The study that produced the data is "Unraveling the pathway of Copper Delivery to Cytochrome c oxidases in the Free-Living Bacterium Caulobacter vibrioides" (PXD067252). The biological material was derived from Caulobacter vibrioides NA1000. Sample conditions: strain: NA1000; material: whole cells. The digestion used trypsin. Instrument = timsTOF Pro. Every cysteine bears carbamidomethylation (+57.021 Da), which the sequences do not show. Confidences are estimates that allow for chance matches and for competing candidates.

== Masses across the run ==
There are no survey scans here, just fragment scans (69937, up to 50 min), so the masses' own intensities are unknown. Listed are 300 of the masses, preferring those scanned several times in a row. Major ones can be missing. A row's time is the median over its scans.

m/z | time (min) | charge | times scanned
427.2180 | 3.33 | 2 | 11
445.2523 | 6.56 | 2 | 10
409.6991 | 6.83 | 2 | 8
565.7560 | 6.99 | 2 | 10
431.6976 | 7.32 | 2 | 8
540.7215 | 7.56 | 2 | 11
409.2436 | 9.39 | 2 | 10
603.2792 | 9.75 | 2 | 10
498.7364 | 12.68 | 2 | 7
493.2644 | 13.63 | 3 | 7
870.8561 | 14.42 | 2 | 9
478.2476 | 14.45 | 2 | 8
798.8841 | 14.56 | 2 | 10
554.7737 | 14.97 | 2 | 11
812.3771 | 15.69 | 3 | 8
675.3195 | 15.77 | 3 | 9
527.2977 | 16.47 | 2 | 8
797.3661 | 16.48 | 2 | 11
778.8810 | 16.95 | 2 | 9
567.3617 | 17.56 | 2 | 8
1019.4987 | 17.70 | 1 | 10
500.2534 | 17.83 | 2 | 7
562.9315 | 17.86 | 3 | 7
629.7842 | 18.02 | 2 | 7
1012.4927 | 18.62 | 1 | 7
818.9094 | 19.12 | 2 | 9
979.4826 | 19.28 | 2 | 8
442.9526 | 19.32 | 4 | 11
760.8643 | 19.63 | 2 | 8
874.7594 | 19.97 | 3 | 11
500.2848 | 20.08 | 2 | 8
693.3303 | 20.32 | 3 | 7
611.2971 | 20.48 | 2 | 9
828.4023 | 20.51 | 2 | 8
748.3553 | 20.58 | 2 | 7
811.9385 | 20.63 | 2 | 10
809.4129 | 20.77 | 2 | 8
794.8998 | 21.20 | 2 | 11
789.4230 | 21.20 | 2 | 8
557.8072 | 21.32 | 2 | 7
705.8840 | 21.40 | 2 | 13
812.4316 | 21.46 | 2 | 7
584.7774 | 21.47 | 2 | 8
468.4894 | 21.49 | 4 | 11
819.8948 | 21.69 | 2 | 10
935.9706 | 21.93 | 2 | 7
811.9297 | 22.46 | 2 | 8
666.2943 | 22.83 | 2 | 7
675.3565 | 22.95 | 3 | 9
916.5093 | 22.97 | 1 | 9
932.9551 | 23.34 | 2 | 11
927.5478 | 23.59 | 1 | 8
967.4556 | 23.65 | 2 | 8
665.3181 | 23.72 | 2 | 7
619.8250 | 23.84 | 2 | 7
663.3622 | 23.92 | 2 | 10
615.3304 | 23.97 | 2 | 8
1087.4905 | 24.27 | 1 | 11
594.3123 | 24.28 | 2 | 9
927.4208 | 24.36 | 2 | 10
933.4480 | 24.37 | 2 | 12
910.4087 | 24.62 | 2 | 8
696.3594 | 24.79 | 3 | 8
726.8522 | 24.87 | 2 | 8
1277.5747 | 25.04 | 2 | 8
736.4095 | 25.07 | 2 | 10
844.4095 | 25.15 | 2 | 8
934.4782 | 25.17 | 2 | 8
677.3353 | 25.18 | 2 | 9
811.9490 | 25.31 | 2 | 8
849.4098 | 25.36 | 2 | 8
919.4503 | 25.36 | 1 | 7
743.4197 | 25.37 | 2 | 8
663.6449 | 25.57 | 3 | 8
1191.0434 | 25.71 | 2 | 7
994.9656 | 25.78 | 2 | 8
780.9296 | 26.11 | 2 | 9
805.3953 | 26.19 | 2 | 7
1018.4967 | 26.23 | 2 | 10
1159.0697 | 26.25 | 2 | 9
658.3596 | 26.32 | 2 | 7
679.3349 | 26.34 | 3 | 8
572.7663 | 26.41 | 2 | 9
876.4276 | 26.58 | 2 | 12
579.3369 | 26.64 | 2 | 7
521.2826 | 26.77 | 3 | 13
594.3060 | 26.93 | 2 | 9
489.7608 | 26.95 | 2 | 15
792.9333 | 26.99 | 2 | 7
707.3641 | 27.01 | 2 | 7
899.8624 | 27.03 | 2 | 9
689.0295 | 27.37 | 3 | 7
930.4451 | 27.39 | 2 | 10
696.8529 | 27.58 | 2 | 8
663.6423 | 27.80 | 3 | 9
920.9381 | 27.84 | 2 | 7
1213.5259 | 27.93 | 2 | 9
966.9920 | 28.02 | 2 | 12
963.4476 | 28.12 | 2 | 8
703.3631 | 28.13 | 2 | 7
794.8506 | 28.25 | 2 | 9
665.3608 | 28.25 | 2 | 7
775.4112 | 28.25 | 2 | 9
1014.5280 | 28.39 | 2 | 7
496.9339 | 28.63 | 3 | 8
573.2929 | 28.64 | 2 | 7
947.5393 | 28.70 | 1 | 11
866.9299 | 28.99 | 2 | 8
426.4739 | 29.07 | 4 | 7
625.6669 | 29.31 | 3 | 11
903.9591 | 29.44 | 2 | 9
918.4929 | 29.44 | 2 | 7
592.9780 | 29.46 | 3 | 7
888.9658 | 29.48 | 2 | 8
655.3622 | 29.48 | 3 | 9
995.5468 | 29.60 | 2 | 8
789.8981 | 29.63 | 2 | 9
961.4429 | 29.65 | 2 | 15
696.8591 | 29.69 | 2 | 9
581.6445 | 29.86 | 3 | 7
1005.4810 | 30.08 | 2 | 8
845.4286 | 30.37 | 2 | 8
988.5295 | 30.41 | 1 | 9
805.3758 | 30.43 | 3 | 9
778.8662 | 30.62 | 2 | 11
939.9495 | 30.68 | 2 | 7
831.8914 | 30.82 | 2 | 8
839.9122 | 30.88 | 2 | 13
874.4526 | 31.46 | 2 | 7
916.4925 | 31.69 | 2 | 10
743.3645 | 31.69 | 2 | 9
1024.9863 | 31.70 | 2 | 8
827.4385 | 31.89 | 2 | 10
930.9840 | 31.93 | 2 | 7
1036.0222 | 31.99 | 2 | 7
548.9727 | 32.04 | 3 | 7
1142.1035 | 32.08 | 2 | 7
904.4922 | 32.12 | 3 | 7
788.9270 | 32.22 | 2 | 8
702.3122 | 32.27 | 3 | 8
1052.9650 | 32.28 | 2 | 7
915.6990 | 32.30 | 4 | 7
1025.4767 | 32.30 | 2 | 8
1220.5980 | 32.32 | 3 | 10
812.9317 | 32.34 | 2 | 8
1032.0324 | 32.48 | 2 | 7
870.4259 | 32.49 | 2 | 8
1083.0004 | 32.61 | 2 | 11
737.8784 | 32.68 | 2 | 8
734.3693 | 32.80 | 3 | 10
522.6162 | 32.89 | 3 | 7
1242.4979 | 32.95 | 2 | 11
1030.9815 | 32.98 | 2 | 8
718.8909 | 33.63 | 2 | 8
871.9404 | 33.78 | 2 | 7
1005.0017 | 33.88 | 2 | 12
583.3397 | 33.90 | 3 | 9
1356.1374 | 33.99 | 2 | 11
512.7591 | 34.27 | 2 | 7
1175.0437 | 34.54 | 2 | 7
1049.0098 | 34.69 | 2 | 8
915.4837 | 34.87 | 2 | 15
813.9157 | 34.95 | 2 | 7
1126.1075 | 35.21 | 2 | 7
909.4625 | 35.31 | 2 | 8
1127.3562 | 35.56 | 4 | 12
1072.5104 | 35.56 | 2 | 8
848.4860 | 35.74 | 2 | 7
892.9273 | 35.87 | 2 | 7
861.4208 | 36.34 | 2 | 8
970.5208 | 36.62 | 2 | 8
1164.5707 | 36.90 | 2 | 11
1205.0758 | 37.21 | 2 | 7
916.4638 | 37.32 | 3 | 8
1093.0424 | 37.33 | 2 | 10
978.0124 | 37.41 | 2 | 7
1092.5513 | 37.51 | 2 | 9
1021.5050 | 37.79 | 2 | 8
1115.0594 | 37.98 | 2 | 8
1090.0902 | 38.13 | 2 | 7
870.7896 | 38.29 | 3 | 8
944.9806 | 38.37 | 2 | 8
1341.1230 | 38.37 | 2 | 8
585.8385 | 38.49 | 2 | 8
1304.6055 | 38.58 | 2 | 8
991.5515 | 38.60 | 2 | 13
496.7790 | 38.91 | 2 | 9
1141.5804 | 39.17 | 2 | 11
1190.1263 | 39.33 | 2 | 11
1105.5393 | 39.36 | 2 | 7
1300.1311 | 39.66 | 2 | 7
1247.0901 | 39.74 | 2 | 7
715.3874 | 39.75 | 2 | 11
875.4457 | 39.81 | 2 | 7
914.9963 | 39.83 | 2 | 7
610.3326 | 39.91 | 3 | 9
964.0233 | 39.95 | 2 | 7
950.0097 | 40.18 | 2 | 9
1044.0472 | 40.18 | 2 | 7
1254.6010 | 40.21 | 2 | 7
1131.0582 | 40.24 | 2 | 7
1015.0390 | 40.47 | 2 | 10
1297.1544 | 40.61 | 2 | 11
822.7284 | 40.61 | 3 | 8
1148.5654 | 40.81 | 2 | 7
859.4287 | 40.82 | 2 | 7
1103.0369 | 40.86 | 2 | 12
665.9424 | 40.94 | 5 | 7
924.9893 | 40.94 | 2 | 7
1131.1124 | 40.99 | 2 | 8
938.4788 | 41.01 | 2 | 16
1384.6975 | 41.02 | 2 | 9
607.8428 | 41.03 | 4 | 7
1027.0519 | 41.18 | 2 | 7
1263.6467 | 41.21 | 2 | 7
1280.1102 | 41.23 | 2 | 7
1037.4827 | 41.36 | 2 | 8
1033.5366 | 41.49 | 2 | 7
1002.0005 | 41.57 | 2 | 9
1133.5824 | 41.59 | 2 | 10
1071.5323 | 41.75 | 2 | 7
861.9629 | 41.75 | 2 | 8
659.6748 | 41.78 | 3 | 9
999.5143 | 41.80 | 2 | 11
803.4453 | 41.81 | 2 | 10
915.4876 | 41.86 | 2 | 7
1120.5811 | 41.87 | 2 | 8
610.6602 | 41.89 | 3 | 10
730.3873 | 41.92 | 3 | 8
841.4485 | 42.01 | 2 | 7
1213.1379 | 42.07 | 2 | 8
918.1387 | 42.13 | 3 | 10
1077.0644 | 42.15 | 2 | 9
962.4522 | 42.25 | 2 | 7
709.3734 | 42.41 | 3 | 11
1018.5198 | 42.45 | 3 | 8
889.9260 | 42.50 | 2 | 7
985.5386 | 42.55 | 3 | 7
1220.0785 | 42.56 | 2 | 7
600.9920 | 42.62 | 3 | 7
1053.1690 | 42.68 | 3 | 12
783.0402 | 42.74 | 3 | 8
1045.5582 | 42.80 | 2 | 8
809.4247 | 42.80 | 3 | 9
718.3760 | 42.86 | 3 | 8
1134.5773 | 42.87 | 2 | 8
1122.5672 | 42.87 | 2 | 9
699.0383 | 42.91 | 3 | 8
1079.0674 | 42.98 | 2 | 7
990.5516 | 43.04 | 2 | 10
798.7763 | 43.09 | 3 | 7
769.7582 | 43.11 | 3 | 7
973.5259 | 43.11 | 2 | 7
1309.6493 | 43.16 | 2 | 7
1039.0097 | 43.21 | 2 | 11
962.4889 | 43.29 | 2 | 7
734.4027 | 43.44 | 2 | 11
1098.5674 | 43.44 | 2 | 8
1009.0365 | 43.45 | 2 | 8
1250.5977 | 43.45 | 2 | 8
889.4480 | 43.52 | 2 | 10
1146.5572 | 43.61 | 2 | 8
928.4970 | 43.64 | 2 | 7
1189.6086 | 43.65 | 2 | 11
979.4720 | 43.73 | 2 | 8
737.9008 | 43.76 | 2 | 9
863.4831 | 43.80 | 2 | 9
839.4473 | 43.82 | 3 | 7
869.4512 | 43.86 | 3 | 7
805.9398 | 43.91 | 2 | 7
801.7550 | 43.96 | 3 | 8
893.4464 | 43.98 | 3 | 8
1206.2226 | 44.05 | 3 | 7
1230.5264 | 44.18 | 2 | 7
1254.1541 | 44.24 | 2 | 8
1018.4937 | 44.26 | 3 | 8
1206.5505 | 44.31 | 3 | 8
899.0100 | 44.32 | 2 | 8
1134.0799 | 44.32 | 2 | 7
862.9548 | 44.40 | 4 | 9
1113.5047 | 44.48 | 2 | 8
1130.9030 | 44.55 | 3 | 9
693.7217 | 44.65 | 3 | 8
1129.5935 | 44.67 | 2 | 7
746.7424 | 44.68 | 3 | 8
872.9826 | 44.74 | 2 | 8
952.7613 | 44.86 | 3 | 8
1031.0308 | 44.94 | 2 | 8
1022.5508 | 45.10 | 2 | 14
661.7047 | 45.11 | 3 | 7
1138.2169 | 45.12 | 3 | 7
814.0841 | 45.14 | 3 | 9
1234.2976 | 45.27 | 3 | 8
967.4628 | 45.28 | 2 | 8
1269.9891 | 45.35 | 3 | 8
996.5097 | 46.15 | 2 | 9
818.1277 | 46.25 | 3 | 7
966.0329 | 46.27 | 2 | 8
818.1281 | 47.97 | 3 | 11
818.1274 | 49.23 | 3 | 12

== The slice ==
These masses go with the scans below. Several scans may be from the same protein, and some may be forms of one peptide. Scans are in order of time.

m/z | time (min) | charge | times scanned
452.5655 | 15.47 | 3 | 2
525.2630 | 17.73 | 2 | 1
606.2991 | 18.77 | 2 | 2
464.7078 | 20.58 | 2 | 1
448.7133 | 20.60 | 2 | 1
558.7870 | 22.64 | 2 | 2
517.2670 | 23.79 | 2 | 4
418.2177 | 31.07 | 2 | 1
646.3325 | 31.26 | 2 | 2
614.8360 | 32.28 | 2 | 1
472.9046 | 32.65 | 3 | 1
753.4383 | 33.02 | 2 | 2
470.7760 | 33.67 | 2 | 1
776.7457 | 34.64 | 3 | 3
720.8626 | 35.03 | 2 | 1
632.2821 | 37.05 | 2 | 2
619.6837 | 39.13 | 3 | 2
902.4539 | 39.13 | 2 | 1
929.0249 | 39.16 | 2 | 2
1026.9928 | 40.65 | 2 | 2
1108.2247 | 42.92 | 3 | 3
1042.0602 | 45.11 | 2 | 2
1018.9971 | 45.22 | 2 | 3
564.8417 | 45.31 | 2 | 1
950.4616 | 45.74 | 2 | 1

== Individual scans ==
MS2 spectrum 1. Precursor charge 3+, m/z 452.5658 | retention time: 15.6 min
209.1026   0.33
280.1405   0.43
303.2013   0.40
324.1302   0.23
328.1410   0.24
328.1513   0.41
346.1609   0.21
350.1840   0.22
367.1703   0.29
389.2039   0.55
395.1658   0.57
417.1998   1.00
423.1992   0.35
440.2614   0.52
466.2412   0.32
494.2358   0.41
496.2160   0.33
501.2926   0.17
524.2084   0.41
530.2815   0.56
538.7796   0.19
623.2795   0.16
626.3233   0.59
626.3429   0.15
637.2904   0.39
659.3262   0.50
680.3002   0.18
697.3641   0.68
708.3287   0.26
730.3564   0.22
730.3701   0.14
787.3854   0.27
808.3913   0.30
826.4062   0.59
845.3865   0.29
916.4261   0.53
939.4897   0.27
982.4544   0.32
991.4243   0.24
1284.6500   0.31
Peak identities: 209.1026 [b2], 280.1405 [b3], 303.2013 [y3], 324.1302 [int(GEH)], 346.1609 [int(HAH)], 389.2039 [a4], 395.1658 [int(AGEH)], 417.1998 [b4], 423.1992 [int(GEHV)], 440.2614 [y4], 530.2815 [b5], 538.7796 [y10^2+], 626.3233 [y6], 659.3262 [b6], 697.3641 [y7], 730.3564 [b7], 787.3854 [b8], 808.3913 [y8-18], 826.4062 [y8], 916.4261 [b9], 939.4897 [y9], 1284.6500 [y12]
Putative peptide: AHAHLEAGEHVGK 0.99
Source protein: NAD(P)H quinone oxidoreductase, PIG3 family (CCNA_03402, A0A0H3CBI0)

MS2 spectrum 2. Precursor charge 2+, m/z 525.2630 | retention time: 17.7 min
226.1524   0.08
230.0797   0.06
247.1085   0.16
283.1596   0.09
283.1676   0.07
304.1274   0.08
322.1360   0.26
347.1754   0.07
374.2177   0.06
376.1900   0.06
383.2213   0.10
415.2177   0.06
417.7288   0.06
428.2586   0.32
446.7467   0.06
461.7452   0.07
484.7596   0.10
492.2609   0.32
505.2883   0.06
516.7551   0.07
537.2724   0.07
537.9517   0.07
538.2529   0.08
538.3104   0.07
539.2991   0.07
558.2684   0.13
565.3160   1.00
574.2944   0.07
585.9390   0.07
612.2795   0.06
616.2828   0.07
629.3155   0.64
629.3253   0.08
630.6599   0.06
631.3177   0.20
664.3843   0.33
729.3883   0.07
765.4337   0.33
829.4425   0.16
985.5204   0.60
Peak identities: 304.1274 [b3-18], 322.1360 [b3], 383.2213 [y7-64^2+], 415.2177 [y7^2+], 428.2586 [y4-64], 492.2609 [y4], 516.7551 [prec-17^2+], 558.2684 [b5], 565.3160 [y5-64], 629.3155 [y5], 664.3843 [y6-64], 765.4337 [y7-64], 829.4425 [y7]
Putative peptide: GYTVHGM(+15.99)LR 0.99
Source protein: GDP-mannose 4,6-dehydratase (gmd, O85352)

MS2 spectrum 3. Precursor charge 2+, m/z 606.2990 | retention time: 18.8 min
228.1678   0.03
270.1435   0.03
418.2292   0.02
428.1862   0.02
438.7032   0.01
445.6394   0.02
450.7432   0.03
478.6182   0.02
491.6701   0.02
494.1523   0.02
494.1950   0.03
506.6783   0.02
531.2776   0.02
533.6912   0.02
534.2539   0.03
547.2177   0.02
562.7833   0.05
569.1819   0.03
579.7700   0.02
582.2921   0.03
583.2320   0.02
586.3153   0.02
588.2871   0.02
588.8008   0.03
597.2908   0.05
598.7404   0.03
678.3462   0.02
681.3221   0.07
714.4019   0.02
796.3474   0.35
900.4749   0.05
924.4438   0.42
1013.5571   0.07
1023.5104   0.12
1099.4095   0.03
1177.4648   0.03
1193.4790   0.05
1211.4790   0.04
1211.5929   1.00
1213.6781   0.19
Peak identities: 270.1435 [b3-18], 531.2776 [b5], 534.2539 [y4], 562.7833 [y9^2+], 597.2908 [prec-18^2+], 678.3462 [b6], 681.3221 [y5], 796.3474 [y6], 924.4438 [y7], 1023.5104 [y8], 1211.5929 [prec]
Putative peptide: STVKDFETER 0.99
Source protein: HTH XRE-family transcriptional regulator (CCNA_03612, A0A0H3CFF1)

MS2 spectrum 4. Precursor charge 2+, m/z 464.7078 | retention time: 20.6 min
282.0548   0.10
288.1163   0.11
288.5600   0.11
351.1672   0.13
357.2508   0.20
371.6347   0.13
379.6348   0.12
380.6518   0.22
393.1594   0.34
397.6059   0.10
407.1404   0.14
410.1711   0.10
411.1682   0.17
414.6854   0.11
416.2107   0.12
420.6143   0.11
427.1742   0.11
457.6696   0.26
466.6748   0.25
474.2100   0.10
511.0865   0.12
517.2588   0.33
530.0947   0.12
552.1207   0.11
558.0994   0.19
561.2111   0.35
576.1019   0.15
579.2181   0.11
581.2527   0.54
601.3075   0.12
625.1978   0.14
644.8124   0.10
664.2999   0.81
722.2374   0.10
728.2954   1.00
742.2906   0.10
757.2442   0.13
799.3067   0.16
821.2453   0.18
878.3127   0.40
Peak identities: 351.1672 [y3], 416.2107 [y4-64], 517.2588 [y5-64], 581.2527 [y5], 664.2999 [y6-64], 728.2954 [y6]
Putative peptide: TVM(+15.99)TEM(+15.99)GK 0.90
Source protein: Cell division protein FtsZ (ftsZ, B8H080)

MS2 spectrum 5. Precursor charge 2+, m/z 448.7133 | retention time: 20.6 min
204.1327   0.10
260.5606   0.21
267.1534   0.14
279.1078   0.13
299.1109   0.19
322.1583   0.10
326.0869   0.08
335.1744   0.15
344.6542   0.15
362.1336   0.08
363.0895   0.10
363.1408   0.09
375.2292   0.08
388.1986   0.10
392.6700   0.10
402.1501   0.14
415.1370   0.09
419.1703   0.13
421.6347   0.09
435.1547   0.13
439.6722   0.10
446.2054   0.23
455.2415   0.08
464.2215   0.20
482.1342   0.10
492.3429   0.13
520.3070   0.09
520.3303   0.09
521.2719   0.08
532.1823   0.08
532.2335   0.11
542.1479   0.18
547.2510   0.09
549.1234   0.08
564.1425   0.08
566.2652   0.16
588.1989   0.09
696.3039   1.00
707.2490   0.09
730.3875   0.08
Peak identities: 204.1327 [y2], 335.1744 [y3], 446.2054 [y4-18], 464.2215 [y4], 547.2510 [y5-18], 696.3039 [y6]
Putative peptide: TVMTEMGK 0.99
Source protein: Cell division protein FtsZ (ftsZ, B8H080)

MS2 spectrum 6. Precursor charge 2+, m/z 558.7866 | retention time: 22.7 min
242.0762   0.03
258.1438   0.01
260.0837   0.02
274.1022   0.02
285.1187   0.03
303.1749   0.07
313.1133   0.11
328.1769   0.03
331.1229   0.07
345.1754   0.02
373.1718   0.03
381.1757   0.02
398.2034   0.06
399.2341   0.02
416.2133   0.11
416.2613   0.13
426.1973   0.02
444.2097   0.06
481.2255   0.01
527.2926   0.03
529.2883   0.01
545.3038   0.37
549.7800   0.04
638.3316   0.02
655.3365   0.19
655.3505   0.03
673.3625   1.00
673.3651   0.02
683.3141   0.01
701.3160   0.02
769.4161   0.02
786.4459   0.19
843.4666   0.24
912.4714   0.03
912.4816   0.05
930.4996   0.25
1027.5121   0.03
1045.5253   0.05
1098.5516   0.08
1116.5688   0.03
Peak identities: 258.1438 [int(SGI)], 274.1022 [b3], 303.1749 [y2], 313.1133 [b4-18], 328.1769 [y5-18^2+], 331.1229 [b4], 373.1718 [int(DSGI)], 399.2341 [y3-17], 416.2133 [a5], 416.2613 [y3], 426.1973 [b5-18], 444.2097 [b5], 527.2926 [y4-18], 545.3038 [y4], 549.7800 [prec-18^2+], 655.3505 [y5-18], 673.3625 [y5], 701.3160 [b7], 769.4161 [y6-17], 786.4459 [y6], 843.4666 [y7], 912.4816 [y8-18], 930.4996 [y8], 1027.5121 [y9-18], 1045.5253 [y9], 1116.5688 [prec]
Putative peptide: ADSGIQELQR 0.99
Source protein: Cell division protein FtsZ (ftsZ, B8H080)

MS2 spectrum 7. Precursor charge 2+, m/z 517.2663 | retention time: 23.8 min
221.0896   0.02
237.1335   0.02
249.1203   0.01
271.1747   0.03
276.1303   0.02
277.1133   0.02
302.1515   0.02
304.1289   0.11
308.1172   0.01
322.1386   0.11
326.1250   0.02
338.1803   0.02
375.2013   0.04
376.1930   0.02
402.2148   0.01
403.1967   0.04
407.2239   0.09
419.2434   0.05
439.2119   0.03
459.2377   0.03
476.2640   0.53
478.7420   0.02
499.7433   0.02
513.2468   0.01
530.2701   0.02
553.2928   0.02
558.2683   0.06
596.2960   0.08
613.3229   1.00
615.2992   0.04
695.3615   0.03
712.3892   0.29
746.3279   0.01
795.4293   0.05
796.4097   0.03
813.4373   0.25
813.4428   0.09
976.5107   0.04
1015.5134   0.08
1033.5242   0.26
Against scan 2, the neutral mass is about 15.99 Da lighter. Shared peaks include scan 2's b3 and b5. Moved by the same mass, divided by the ion's charge: that scan's y4 to 476.2640, y5 to 613.3229, y7 to 813.4373, y7^2+ to 407.2239.
Peak identities: 221.0896 [b2], 237.1335 [int(VH)], 271.1747 [y2-17], 302.1515 [int(GML)], 304.1289 [b3-18], 322.1386 [b3], 326.1250 [int(HGM)], 338.1803 [int(TVH)], 402.2148 [y3-17], 403.1967 [b4-18], 407.2239 [y7^2+], 419.2434 [y3], 439.2119 [int(HGML)], 459.2377 [y4-17], 476.2640 [y4], 530.2701 [a5], 558.2683 [b5], 596.2960 [y5-17], 613.3229 [y5], 695.3615 [y6-17], 712.3892 [y6], 746.3279 [b7], 795.4293 [y7-18], 796.4097 [y7-17], 813.4373 [y7], 976.5107 [y8], 1033.5242 [prec]
Putative peptide: GYTVHGMLR 0.99
Source protein: GDP-mannose 4,6-dehydratase (gmd, O85352)

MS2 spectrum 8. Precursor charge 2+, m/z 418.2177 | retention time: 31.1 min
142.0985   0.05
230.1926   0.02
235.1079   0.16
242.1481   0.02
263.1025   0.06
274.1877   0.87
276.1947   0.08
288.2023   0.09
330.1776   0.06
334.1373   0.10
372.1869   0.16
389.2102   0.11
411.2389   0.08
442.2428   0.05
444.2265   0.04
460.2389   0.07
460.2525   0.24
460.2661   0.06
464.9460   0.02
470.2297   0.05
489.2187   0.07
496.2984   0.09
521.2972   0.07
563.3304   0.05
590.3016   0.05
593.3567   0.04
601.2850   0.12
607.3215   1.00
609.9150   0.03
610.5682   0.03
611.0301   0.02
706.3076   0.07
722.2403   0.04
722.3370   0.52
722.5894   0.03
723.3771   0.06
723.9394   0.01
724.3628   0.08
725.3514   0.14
Peak identities: 235.1079 [int(DF-28)], 263.1025 [int(DF)], 274.1877 [y2], 334.1373 [int(DFA)], 372.1869 [y3-17], 389.2102 [y3], 442.2428 [y4-18], 460.2525 [y4], 607.3215 [y5]
Putative peptide: LDFADVR 0.99
Source protein: Cell division protein FtsZ (ftsZ, B8H080)

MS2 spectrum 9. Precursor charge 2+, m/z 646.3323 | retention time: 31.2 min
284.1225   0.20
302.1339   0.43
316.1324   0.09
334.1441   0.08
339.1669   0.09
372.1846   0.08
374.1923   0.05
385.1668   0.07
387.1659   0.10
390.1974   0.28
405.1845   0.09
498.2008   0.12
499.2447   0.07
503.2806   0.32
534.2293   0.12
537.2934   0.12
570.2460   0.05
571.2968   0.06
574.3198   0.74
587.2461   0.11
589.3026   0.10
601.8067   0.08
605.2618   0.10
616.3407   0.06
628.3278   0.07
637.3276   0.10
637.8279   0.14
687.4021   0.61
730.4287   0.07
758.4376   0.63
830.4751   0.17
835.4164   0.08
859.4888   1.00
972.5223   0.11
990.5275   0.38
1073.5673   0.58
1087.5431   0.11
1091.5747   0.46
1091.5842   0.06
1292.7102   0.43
Peak identities: 284.1225 [b3-18], 302.1339 [b3], 316.1324 [int(TMT-18)], 334.1441 [int(TMT)], 372.1846 [y4-18], 390.1974 [y4], 503.2806 [y5], 574.3198 [y6], 587.2461 [b6-18], 601.8067 [y12-18^2+], 605.2618 [b6], 637.3276 [prec-18^2+], 637.8279 [prec-18^2+ M+1], 687.4021 [y7], 758.4376 [y8], 859.4888 [y9], 972.5223 [y10-18], 990.5275 [y10], 1073.5673 [y11-18], 1091.5747 [y11]
Putative peptide: AETMTAIAIEGGK 0.99
Source protein: NAD(P)H quinone oxidoreductase, PIG3 family (CCNA_03402, A0A0H3CBI0)

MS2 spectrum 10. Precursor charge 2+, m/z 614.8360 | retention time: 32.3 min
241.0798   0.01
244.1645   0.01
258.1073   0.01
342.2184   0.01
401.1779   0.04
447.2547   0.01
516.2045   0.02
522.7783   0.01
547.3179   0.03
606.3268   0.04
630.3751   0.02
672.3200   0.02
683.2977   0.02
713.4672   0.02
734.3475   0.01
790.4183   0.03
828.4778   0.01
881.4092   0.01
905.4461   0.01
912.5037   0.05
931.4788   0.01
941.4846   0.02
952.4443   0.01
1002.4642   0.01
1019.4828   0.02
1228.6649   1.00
Peak identities: 401.1779 [b3], 516.2045 [b4], 606.3268 [prec-17^2+], 683.2977 [b6-17], 713.4672 [y7], 1228.6649 [prec]
Putative peptide: REDDALLGAIR 0.90
Source protein: Ribosomal-protein-S5-alanine acetyltransferase (CCNA_03508, A0A0H3CF45)

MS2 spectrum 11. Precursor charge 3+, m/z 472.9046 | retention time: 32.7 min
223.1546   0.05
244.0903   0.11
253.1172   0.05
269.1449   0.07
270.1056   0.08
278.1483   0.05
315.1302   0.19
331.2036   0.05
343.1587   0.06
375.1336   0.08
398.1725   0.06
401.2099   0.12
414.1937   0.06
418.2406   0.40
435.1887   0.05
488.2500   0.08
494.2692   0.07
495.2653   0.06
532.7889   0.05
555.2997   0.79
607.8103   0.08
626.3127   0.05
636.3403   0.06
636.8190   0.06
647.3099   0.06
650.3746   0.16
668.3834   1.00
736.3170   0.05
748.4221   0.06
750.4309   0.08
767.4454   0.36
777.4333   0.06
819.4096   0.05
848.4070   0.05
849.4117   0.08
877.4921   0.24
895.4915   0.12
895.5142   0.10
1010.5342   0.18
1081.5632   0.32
Peak identities: 244.0903 [int(DQ)], 269.1449 [y5-18^2+], 278.1483 [y5^2+], 315.1302 [int(ADQ)], 331.2036 [y3], 343.1587 [int(DQV)], 375.1336 [int(GMAD)], 401.2099 [y4-17], 414.1937 [int(ADQV)], 418.2406 [y4], 555.2997 [y5], 626.3127 [y12-18^2+], 650.3746 [y6-18], 668.3834 [y6], 750.4309 [y7-17], 767.4454 [y7], 877.4921 [y8-18], 895.5142 [y8], 1010.5342 [y9], 1081.5632 [y10]
Putative peptide: FGMADQVLHSGVR 0.99
Source protein: Cell division protein FtsZ (ftsZ, B8H080)

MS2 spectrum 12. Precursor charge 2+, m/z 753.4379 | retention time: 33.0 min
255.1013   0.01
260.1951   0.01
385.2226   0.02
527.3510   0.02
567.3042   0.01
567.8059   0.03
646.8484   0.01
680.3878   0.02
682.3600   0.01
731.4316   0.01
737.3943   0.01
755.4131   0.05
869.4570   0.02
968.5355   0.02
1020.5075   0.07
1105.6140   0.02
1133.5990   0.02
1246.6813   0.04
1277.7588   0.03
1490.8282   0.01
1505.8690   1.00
Peak identities: 260.1951 [y2], 385.2226 [b3], 567.3042 [b11^2+], 680.3878 [b13^2+], 737.3943 [b7], 1020.5075 [b10], 1133.5990 [b11], 1246.6813 [b12], 1277.7588 [y12], 1505.8690 [prec]
Putative peptide: LDRPTPGPGEILIK 0.99
Source protein: NAD(P)H quinone oxidoreductase, PIG3 family (CCNA_03402, A0A0H3CBI0)

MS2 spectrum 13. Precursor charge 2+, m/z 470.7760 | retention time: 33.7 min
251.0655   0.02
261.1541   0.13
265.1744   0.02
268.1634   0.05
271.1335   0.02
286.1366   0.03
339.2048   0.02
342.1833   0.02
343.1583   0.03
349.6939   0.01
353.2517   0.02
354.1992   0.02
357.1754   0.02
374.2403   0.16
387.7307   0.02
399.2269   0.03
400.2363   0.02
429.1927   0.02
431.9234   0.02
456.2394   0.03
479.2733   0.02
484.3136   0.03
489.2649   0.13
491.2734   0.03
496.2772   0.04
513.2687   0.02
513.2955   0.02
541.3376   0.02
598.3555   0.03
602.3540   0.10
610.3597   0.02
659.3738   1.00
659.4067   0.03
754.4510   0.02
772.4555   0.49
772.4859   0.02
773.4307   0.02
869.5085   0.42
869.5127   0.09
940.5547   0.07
Peak identities: 261.1541 [y3], 268.1634 [int(PIG)], 339.2048 [b4], 343.1583 [int(DLGG)], 374.2403 [y4], 399.2269 [int(IGLD)], 489.2649 [y5], 496.2772 [int(PIGLD)], 602.3540 [y6], 659.3738 [y7], 754.4510 [y8-18], 772.4555 [y8], 869.5085 [y9]
Putative peptide: APIGLDLGGK 0.99
Source protein: Xanthine and CO dehydrogenases maturation factor, XdhC/CoxF family (CCNA_03692, A0A0H3CE19)

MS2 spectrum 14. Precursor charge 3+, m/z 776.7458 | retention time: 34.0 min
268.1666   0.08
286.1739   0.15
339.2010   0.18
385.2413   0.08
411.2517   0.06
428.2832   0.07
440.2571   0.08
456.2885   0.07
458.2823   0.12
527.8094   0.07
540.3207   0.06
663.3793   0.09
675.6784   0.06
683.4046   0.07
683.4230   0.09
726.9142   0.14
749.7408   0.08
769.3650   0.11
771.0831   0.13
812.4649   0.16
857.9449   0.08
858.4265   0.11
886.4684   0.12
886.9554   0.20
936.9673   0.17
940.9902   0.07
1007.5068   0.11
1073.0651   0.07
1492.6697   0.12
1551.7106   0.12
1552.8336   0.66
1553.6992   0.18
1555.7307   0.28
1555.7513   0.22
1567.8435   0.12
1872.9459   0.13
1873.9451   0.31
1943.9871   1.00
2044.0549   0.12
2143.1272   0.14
Peak identities: 268.1666 [b3-18], 286.1739 [b3], 385.2413 [b4], 440.2571 [y4-18], 456.2885 [b5], 683.4230 [y6], 726.9142 [y14^2+], 771.0831 [prec-17^3+], 812.4649 [y7], 857.9449 [y16^2+], 886.4684 [y17^2+], 936.9673 [y18^2+], 1567.8435 [y15], 1872.9459 [y18], 1943.9871 [y19]
Putative peptide: VSVVATGM(+15.99)DGASIAQIEPKPVSR 0.90
Source protein: Cell division protein FtsZ (ftsZ, B8H080)

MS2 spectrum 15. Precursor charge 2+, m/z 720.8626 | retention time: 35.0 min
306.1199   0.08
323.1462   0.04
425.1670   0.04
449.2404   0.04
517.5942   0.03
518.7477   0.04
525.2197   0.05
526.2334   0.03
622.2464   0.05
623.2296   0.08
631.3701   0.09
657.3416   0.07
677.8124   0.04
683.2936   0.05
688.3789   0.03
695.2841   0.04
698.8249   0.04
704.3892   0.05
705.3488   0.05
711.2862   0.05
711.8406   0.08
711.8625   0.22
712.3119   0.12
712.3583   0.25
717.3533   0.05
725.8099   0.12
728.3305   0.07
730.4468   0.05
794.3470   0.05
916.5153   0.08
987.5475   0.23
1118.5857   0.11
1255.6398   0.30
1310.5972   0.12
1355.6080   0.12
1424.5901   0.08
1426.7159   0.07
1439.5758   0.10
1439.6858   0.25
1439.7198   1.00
Peak identities: 306.1199 [b3-17], 323.1462 [b3], 525.2197 [b5], 622.2464 [b6-18], 623.2296 [b6-17], 631.3701 [y5], 683.2936 [a7], 711.2862 [b7], 711.8625 [prec-18^2+], 712.3583 [prec-17^2+], 730.4468 [y6], 916.5153 [y8], 987.5475 [y9], 1118.5857 [y10], 1255.6398 [y11]
Putative peptide: QGHMADAVETLIR 0.99
Source protein: Ribosomal-protein-S5-alanine acetyltransferase (CCNA_03508, A0A0H3CF45)

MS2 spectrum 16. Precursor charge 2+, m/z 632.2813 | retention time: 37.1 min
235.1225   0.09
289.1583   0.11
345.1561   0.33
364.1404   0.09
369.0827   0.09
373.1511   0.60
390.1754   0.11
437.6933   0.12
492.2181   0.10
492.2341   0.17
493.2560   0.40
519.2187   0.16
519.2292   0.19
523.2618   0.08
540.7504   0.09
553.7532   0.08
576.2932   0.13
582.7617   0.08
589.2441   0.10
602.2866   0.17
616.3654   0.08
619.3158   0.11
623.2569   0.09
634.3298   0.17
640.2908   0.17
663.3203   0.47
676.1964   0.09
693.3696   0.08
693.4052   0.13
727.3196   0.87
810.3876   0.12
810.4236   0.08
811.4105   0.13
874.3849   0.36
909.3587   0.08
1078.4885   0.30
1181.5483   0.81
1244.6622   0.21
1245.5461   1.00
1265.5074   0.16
Peak identities: 289.1583 [y3], 373.1511 [b4-17], 390.1754 [b4], 437.6933 [y8^2+], 493.2560 [y5], 519.2292 [b5-18], 623.2569 [y6-17], 640.2908 [y6], 663.3203 [y7-64], 727.3196 [y7], 810.3876 [y8-64], 874.3849 [y8], 1078.4885 [y10]
Putative peptide: QGGFFSM(+15.99)FGGGR 0.99
Source protein: Cell division protein FtsZ (ftsZ, B8H080)

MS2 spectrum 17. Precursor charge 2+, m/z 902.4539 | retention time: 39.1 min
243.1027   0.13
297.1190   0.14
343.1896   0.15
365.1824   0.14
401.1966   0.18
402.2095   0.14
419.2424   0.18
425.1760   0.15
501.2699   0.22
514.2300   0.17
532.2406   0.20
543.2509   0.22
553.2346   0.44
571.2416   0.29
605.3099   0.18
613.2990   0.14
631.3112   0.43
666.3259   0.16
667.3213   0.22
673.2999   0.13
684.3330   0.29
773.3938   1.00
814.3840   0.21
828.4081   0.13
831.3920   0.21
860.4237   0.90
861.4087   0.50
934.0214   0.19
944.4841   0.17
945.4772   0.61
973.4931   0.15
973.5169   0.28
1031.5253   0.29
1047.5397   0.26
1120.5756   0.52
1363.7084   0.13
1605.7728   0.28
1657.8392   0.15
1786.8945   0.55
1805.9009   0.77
Peak identities: 297.1190 [b4-18], 402.2095 [y3-17], 419.2424 [y3], 425.1760 [b5-18], 543.2509 [a6], 553.2346 [b6-18], 571.2416 [b6], 605.3099 [y5], 666.3259 [b7-18], 684.3330 [b7], 773.3938 [y7], 814.3840 [b8-17], 831.3920 [b8], 860.4237 [y8], 944.4841 [b9], 973.5169 [y9], 1031.5253 [b10], 1120.5756 [y10], 1657.8392 [y16-17]
Putative peptide: EAGGQQLFISPAGEPFR 0.90
Source protein: EF-hand domain protein (CCNA_01238, A0A0H3C8Y9)

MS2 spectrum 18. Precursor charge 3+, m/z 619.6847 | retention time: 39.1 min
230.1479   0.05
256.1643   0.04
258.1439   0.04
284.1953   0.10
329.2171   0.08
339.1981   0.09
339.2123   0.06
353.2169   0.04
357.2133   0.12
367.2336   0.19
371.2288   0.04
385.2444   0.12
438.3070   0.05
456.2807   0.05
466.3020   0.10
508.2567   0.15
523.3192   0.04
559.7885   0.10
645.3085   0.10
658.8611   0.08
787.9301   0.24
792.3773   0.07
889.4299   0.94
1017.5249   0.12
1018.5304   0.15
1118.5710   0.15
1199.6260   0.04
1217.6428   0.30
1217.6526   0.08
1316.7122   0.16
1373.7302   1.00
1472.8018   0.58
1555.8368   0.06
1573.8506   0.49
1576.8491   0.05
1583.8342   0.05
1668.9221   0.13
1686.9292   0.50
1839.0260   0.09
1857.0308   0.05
Peak identities: 230.1479 [int(TK)], 256.1643 [int(VGV)], 258.1439 [int(TVG)], 284.1953 [b3], 329.2171 [int(VTK)], 357.2133 [int(TVGV)], 367.2336 [b4-18], 371.2288 [int(LTVG)], 385.2444 [b4], 466.3020 [b5-18], 508.2567 [y4], 523.3192 [b6-18], 559.7885 [y9^2+], 645.3085 [y5], 658.8611 [y11^2+], 792.3773 [y6], 889.4299 [y7], 1017.5249 [y8], 1118.5710 [y9], 1199.6260 [y10-18], 1217.6428 [y10], 1316.7122 [y11], 1373.7302 [y12], 1472.8018 [y13], 1555.8368 [y14-18], 1573.8506 [y14], 1668.9221 [y15-18], 1686.9292 [y15], 1857.0308 [prec]
Putative peptide: GILTVGVVTKPFHFEGR 0.99
Source protein: Cell division protein FtsZ (ftsZ, B8H080)

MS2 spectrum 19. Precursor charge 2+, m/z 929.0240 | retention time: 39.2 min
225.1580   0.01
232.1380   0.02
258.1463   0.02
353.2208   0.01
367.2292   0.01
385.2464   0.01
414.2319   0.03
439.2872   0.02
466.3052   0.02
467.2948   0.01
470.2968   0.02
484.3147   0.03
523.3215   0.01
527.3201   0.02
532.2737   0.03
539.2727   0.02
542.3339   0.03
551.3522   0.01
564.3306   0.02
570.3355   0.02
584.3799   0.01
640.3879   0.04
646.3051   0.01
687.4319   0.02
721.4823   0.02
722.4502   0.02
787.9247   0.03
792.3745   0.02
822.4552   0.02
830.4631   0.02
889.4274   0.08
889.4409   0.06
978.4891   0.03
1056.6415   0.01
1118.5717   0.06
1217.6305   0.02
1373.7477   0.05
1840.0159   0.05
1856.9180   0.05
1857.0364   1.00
The same neutral mass as scan 18, in a different charge state and at about the same time. The peaks in common include scan 18's b4, y6, y7, y9, y10 and y12.
Peak identities: 232.1380 [y2], 367.2292 [b4-18], 385.2464 [b4], 466.3052 [b5-18], 484.3147 [b5], 523.3215 [b6-18], 792.3745 [y6], 889.4274 [y7], 1118.5717 [y9], 1217.6305 [y10], 1373.7477 [y12], 1857.0364 [prec]
Putative peptide: GILTVGVVTKPFHFEGR 0.90
Source protein: Cell division protein FtsZ (ftsZ, B8H080)

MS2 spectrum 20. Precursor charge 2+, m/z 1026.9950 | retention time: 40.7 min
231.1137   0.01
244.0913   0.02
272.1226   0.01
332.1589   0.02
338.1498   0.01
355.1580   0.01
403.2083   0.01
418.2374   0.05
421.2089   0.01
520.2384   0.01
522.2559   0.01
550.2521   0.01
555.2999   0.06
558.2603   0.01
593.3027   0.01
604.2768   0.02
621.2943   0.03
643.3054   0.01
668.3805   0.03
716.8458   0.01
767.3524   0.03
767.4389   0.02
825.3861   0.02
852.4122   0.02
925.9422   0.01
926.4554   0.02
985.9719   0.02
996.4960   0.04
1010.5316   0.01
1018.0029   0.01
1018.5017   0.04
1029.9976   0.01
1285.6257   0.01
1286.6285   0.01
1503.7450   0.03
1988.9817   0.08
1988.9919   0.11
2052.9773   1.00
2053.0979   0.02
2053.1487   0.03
Relative to scan 11, this peptide measures about 636.28 Da heavier. Recurring here: scan 11's y4, y5, y6, y7 and y9.
Peak identities: 332.1589 [b3-18], 418.2374 [y4], 421.2089 [b4], 522.2559 [a5], 550.2521 [b5], 555.2999 [y5], 621.2943 [b6], 668.3805 [y6], 716.8458 [y13^2+], 767.4389 [y7], 825.3861 [b8], 852.4122 [y16^2+], 925.9422 [y17^2+], 1010.5316 [y9], 1018.0029 [prec-18^2+], 1285.6257 [y12], 1286.6285 [y12 M+1], 1503.7450 [y14], 2052.9773 [prec]
Putative peptide: TTFAEAFGM(+15.99)ADQVLHSGVR 0.99
Source protein: Cell division protein FtsZ (ftsZ, B8H080)

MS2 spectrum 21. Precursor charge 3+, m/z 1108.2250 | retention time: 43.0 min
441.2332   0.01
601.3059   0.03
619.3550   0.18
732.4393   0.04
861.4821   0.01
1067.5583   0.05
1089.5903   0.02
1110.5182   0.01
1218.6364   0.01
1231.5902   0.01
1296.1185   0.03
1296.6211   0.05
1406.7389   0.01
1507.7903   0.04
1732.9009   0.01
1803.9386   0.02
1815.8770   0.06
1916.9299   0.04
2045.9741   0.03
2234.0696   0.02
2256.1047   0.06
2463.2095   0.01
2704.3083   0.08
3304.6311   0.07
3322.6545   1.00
Peak identities: 441.2332 [int(PIET)], 601.3059 [b6], 619.3550 [y5], 732.4393 [y6], 861.4821 [y7], 1067.5583 [b10], 1089.5903 [y9], 1218.6364 [y10], 1231.5902 [b23^2+], 1296.1185 [b24^2+], 1296.6211 [b24^2+ M+1], 1406.7389 [b13], 1507.7903 [b14], 1732.9009 [b16], 1803.9386 [b17], 1815.8770 [y16], 1916.9299 [y17], 2045.9741 [y18], 2234.0696 [b21], 2256.1047 [y20], 2704.3083 [b25], 3322.6545 [prec]
Putative peptide: STQGARPQLQPIETPQADDAEDLEIPSFLR 0.45 or SAQSARPQLQPIETPQADDAEDLEIPSFLR 0.45
Source protein: a variant or close relative of Cell division protein FtsZ (ftsZ, B8H080), if the peptide is right

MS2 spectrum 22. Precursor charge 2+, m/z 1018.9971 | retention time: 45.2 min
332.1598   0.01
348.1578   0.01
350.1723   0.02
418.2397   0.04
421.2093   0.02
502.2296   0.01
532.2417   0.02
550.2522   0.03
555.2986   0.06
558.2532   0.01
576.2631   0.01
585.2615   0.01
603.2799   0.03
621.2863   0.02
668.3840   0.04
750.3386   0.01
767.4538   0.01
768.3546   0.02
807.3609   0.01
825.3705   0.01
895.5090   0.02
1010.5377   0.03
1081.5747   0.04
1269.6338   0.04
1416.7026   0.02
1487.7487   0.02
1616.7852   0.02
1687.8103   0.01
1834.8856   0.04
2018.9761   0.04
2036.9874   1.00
Relative to scan 20, this peptide measures about 16.00 Da lighter. Shared peaks include that scan's b5, b6, b8, y4, y5, y6, y7 and y9. Moved by the same mass: scan 20's y12 to 1269.6338, y14 to 1487.7487.
Peak identities: 332.1598 [b3-18], 348.1578 [int(FAE)], 350.1723 [b3], 418.2397 [y4], 421.2093 [b4], 532.2417 [b5-18], 550.2522 [b5], 555.2986 [y5], 603.2799 [b6-18], 621.2863 [b6], 668.3840 [y6], 750.3386 [b7-18], 767.4538 [y7], 768.3546 [b7], 807.3609 [b8-18], 825.3705 [b8], 895.5090 [y8], 1010.5377 [y9], 1081.5747 [y10], 1269.6338 [y12], 1416.7026 [y13], 1487.7487 [y14], 1616.7852 [y15], 1687.8103 [y16], 1834.8856 [y17], 2036.9874 [prec]
Putative peptide: TTFAEAFGMADQVLHSGVR 0.99
Source protein: Cell division protein FtsZ (ftsZ, B8H080)

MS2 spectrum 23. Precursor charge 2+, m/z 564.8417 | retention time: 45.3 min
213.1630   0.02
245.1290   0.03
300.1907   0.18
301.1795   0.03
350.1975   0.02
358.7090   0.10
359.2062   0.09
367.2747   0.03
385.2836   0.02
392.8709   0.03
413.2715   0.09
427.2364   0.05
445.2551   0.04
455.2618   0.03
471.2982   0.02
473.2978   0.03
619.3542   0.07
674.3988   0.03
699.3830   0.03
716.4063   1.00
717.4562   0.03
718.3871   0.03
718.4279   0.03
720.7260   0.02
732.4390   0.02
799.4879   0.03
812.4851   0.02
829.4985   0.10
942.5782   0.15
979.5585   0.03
Peak identities: 245.1290 [int(PF)], 300.1907 [b3], 301.1795 [y5-18^2+], 350.1975 [y6-17^2+], 358.7090 [y6^2+], 359.2062 [y3], 385.2836 [a4], 413.2715 [b4], 455.2618 [y4-17], 471.2982 [int(LLPF)], 619.3542 [y5], 699.3830 [y6-17], 716.4063 [y6], 829.4985 [y7], 942.5782 [y8]
Putative peptide: SVLLPFLSPR 0.99
Source protein: Ribosomal-protein-S5-alanine acetyltransferase (CCNA_03508, A0A0H3CF45)

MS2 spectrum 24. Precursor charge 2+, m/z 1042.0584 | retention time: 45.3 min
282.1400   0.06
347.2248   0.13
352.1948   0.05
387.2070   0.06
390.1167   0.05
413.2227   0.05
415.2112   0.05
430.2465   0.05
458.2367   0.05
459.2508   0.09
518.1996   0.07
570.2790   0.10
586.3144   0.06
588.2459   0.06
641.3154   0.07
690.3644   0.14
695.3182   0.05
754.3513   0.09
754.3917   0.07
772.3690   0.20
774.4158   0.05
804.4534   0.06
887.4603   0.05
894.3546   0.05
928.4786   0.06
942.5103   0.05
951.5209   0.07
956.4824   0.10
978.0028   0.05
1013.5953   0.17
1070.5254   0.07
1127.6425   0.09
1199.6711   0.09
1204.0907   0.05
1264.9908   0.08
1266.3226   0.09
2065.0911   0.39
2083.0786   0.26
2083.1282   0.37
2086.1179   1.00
Peak identities: 347.2248 [y3], 387.2070 [b4], 430.2465 [a5], 458.2367 [b5], 690.3644 [y6], 754.3513 [b8-18], 772.3690 [b8], 956.4824 [b10], 1013.5953 [y9], 1070.5254 [b11], 1127.6425 [y10]
Putative peptide: ALMAAQN(+0.98)AIANPLLDEVSLK 0.55 or ALMAAQ(+0.98)NAIANPLLDEVSLK 0.35
Source protein: Cell division protein FtsZ (ftsZ, B8H080)

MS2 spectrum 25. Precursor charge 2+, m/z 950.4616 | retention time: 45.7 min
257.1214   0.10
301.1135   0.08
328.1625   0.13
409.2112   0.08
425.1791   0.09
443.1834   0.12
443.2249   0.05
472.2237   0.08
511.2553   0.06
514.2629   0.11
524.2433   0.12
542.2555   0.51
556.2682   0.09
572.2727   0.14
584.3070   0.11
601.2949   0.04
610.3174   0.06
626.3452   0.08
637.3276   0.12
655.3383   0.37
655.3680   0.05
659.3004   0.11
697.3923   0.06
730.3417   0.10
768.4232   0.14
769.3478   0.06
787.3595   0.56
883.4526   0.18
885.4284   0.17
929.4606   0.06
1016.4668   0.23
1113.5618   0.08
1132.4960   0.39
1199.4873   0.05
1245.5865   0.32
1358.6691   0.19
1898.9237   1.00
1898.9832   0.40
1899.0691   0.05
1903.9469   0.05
Peak identities: 257.1214 [b4], 301.1135 [int(GGAD)], 328.1625 [b5], 409.2112 [y3], 425.1791 [b6-18], 443.1834 [b6], 514.2629 [a7], 524.2433 [b7-18], 542.2555 [b7], 572.2727 [y4], 637.3276 [b8-18], 655.3383 [b8], 659.3004 [y5], 730.3417 [y6], 768.4232 [b9], 769.3478 [y7-18], 787.3595 [y7], 883.4526 [b10], 1113.5618 [b12], 1132.4960 [y10], 1245.5865 [y11], 1358.6691 [y12]
Putative peptide: AAGGADVILDMVGASYFDK 0.99
Source protein: NAD(P)H quinone oxidoreductase, PIG3 family (CCNA_03402, A0A0H3CBI0)

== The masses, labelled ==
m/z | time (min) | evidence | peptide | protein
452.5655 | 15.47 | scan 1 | AHAHLEAGEHVGK | NAD(P)H quinone oxidoreductase, PIG3 family (A0A0H3CBI0)
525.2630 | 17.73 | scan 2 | GYTVHGM(+15.99)LR | gmd
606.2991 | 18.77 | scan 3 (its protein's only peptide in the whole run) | STVKDFETER | HTH XRE-family transcriptional regulator (A0A0H3CFF1) (rests on one peptide)
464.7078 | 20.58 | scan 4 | TVM(+15.99)TEM(+15.99)GK | ftsZ
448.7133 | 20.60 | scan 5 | TVMTEMGK | ftsZ
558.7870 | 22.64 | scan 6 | ADSGIQELQR | ftsZ
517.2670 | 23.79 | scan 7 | GYTVHGMLR | gmd
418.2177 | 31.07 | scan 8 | LDFADVR | ftsZ
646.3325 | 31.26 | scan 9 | AETMTAIAIEGGK | NAD(P)H quinone oxidoreductase, PIG3 family (A0A0H3CBI0)
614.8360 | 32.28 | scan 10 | REDDALLGAIR | Ribosomal-protein-S5-alanine acetyltransferase (A0A0H3CF45)
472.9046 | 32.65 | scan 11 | FGMADQVLHSGVR | ftsZ
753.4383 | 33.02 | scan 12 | LDRPTPGPGEILIK | NAD(P)H quinone oxidoreductase, PIG3 family (A0A0H3CBI0)
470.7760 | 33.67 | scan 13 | APIGLDLGGK | Xanthine and CO dehydrogenases maturation factor, XdhC/CoxF family (A0A0H3CE19)
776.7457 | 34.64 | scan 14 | VSVVATGM(+15.99)DGASIAQIEPKPVSR | ftsZ
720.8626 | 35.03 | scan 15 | QGHMADAVETLIR | Ribosomal-protein-S5-alanine acetyltransferase (A0A0H3CF45)
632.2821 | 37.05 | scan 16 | QGGFFSM(+15.99)FGGGR | ftsZ
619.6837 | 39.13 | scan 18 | GILTVGVVTKPFHFEGR | ftsZ
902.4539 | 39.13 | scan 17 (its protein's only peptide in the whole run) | EAGGQQLFISPAGEPFR | EF-hand domain protein (A0A0H3C8Y9) (rests on one peptide)
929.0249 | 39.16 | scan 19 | GILTVGVVTKPFHFEGR | ftsZ
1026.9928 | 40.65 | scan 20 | TTFAEAFGM(+15.99)ADQVLHSGVR | ftsZ
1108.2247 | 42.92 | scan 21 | STQGARPQLQPIETPQADDAEDLEIPSFLR (only a guess) | a variant or close relative of ftsZ, if the peptide is right
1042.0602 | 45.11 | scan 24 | ALMAAQN(+0.98)AIANPLLDEVSLK (site uncertain) | ftsZ
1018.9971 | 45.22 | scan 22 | TTFAEAFGMADQVLHSGVR | ftsZ
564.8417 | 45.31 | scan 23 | SVLLPFLSPR | Ribosomal-protein-S5-alanine acetyltransferase (A0A0H3CF45)
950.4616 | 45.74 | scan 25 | AAGGADVILDMVGASYFDK | NAD(P)H quinone oxidoreductase, PIG3 family (A0A0H3CBI0)

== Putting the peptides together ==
- Scans 1, 9, 12 and 25: 4 peptides of NAD(P)H quinone oxidoreductase, PIG3 family (CCNA_03402, A0A0H3CBI0). These scans cover residues 2-14, 25-38, 204-222 and 307-319 of its 324 residues.
- Scans 4, 5, 6, 8, 11, 14, 16, 18, 19, 20, 22 and 24: 9 peptides of Cell division protein FtsZ (ftsZ, B8H080). These scans cover residues 128-144, 150-159, 180-198, 212-226, 240-259, 312-334 and 448-459 of its 508 residues. Scan 21 may belong here too.
- Scans 10, 15 and 23: 3 peptides of Ribosomal-protein-S5-alanine acetyltransferase (CCNA_03508, A0A0H3CF45). These scans cover residues 2-11, 86-96 and 121-133 of its 192 residues.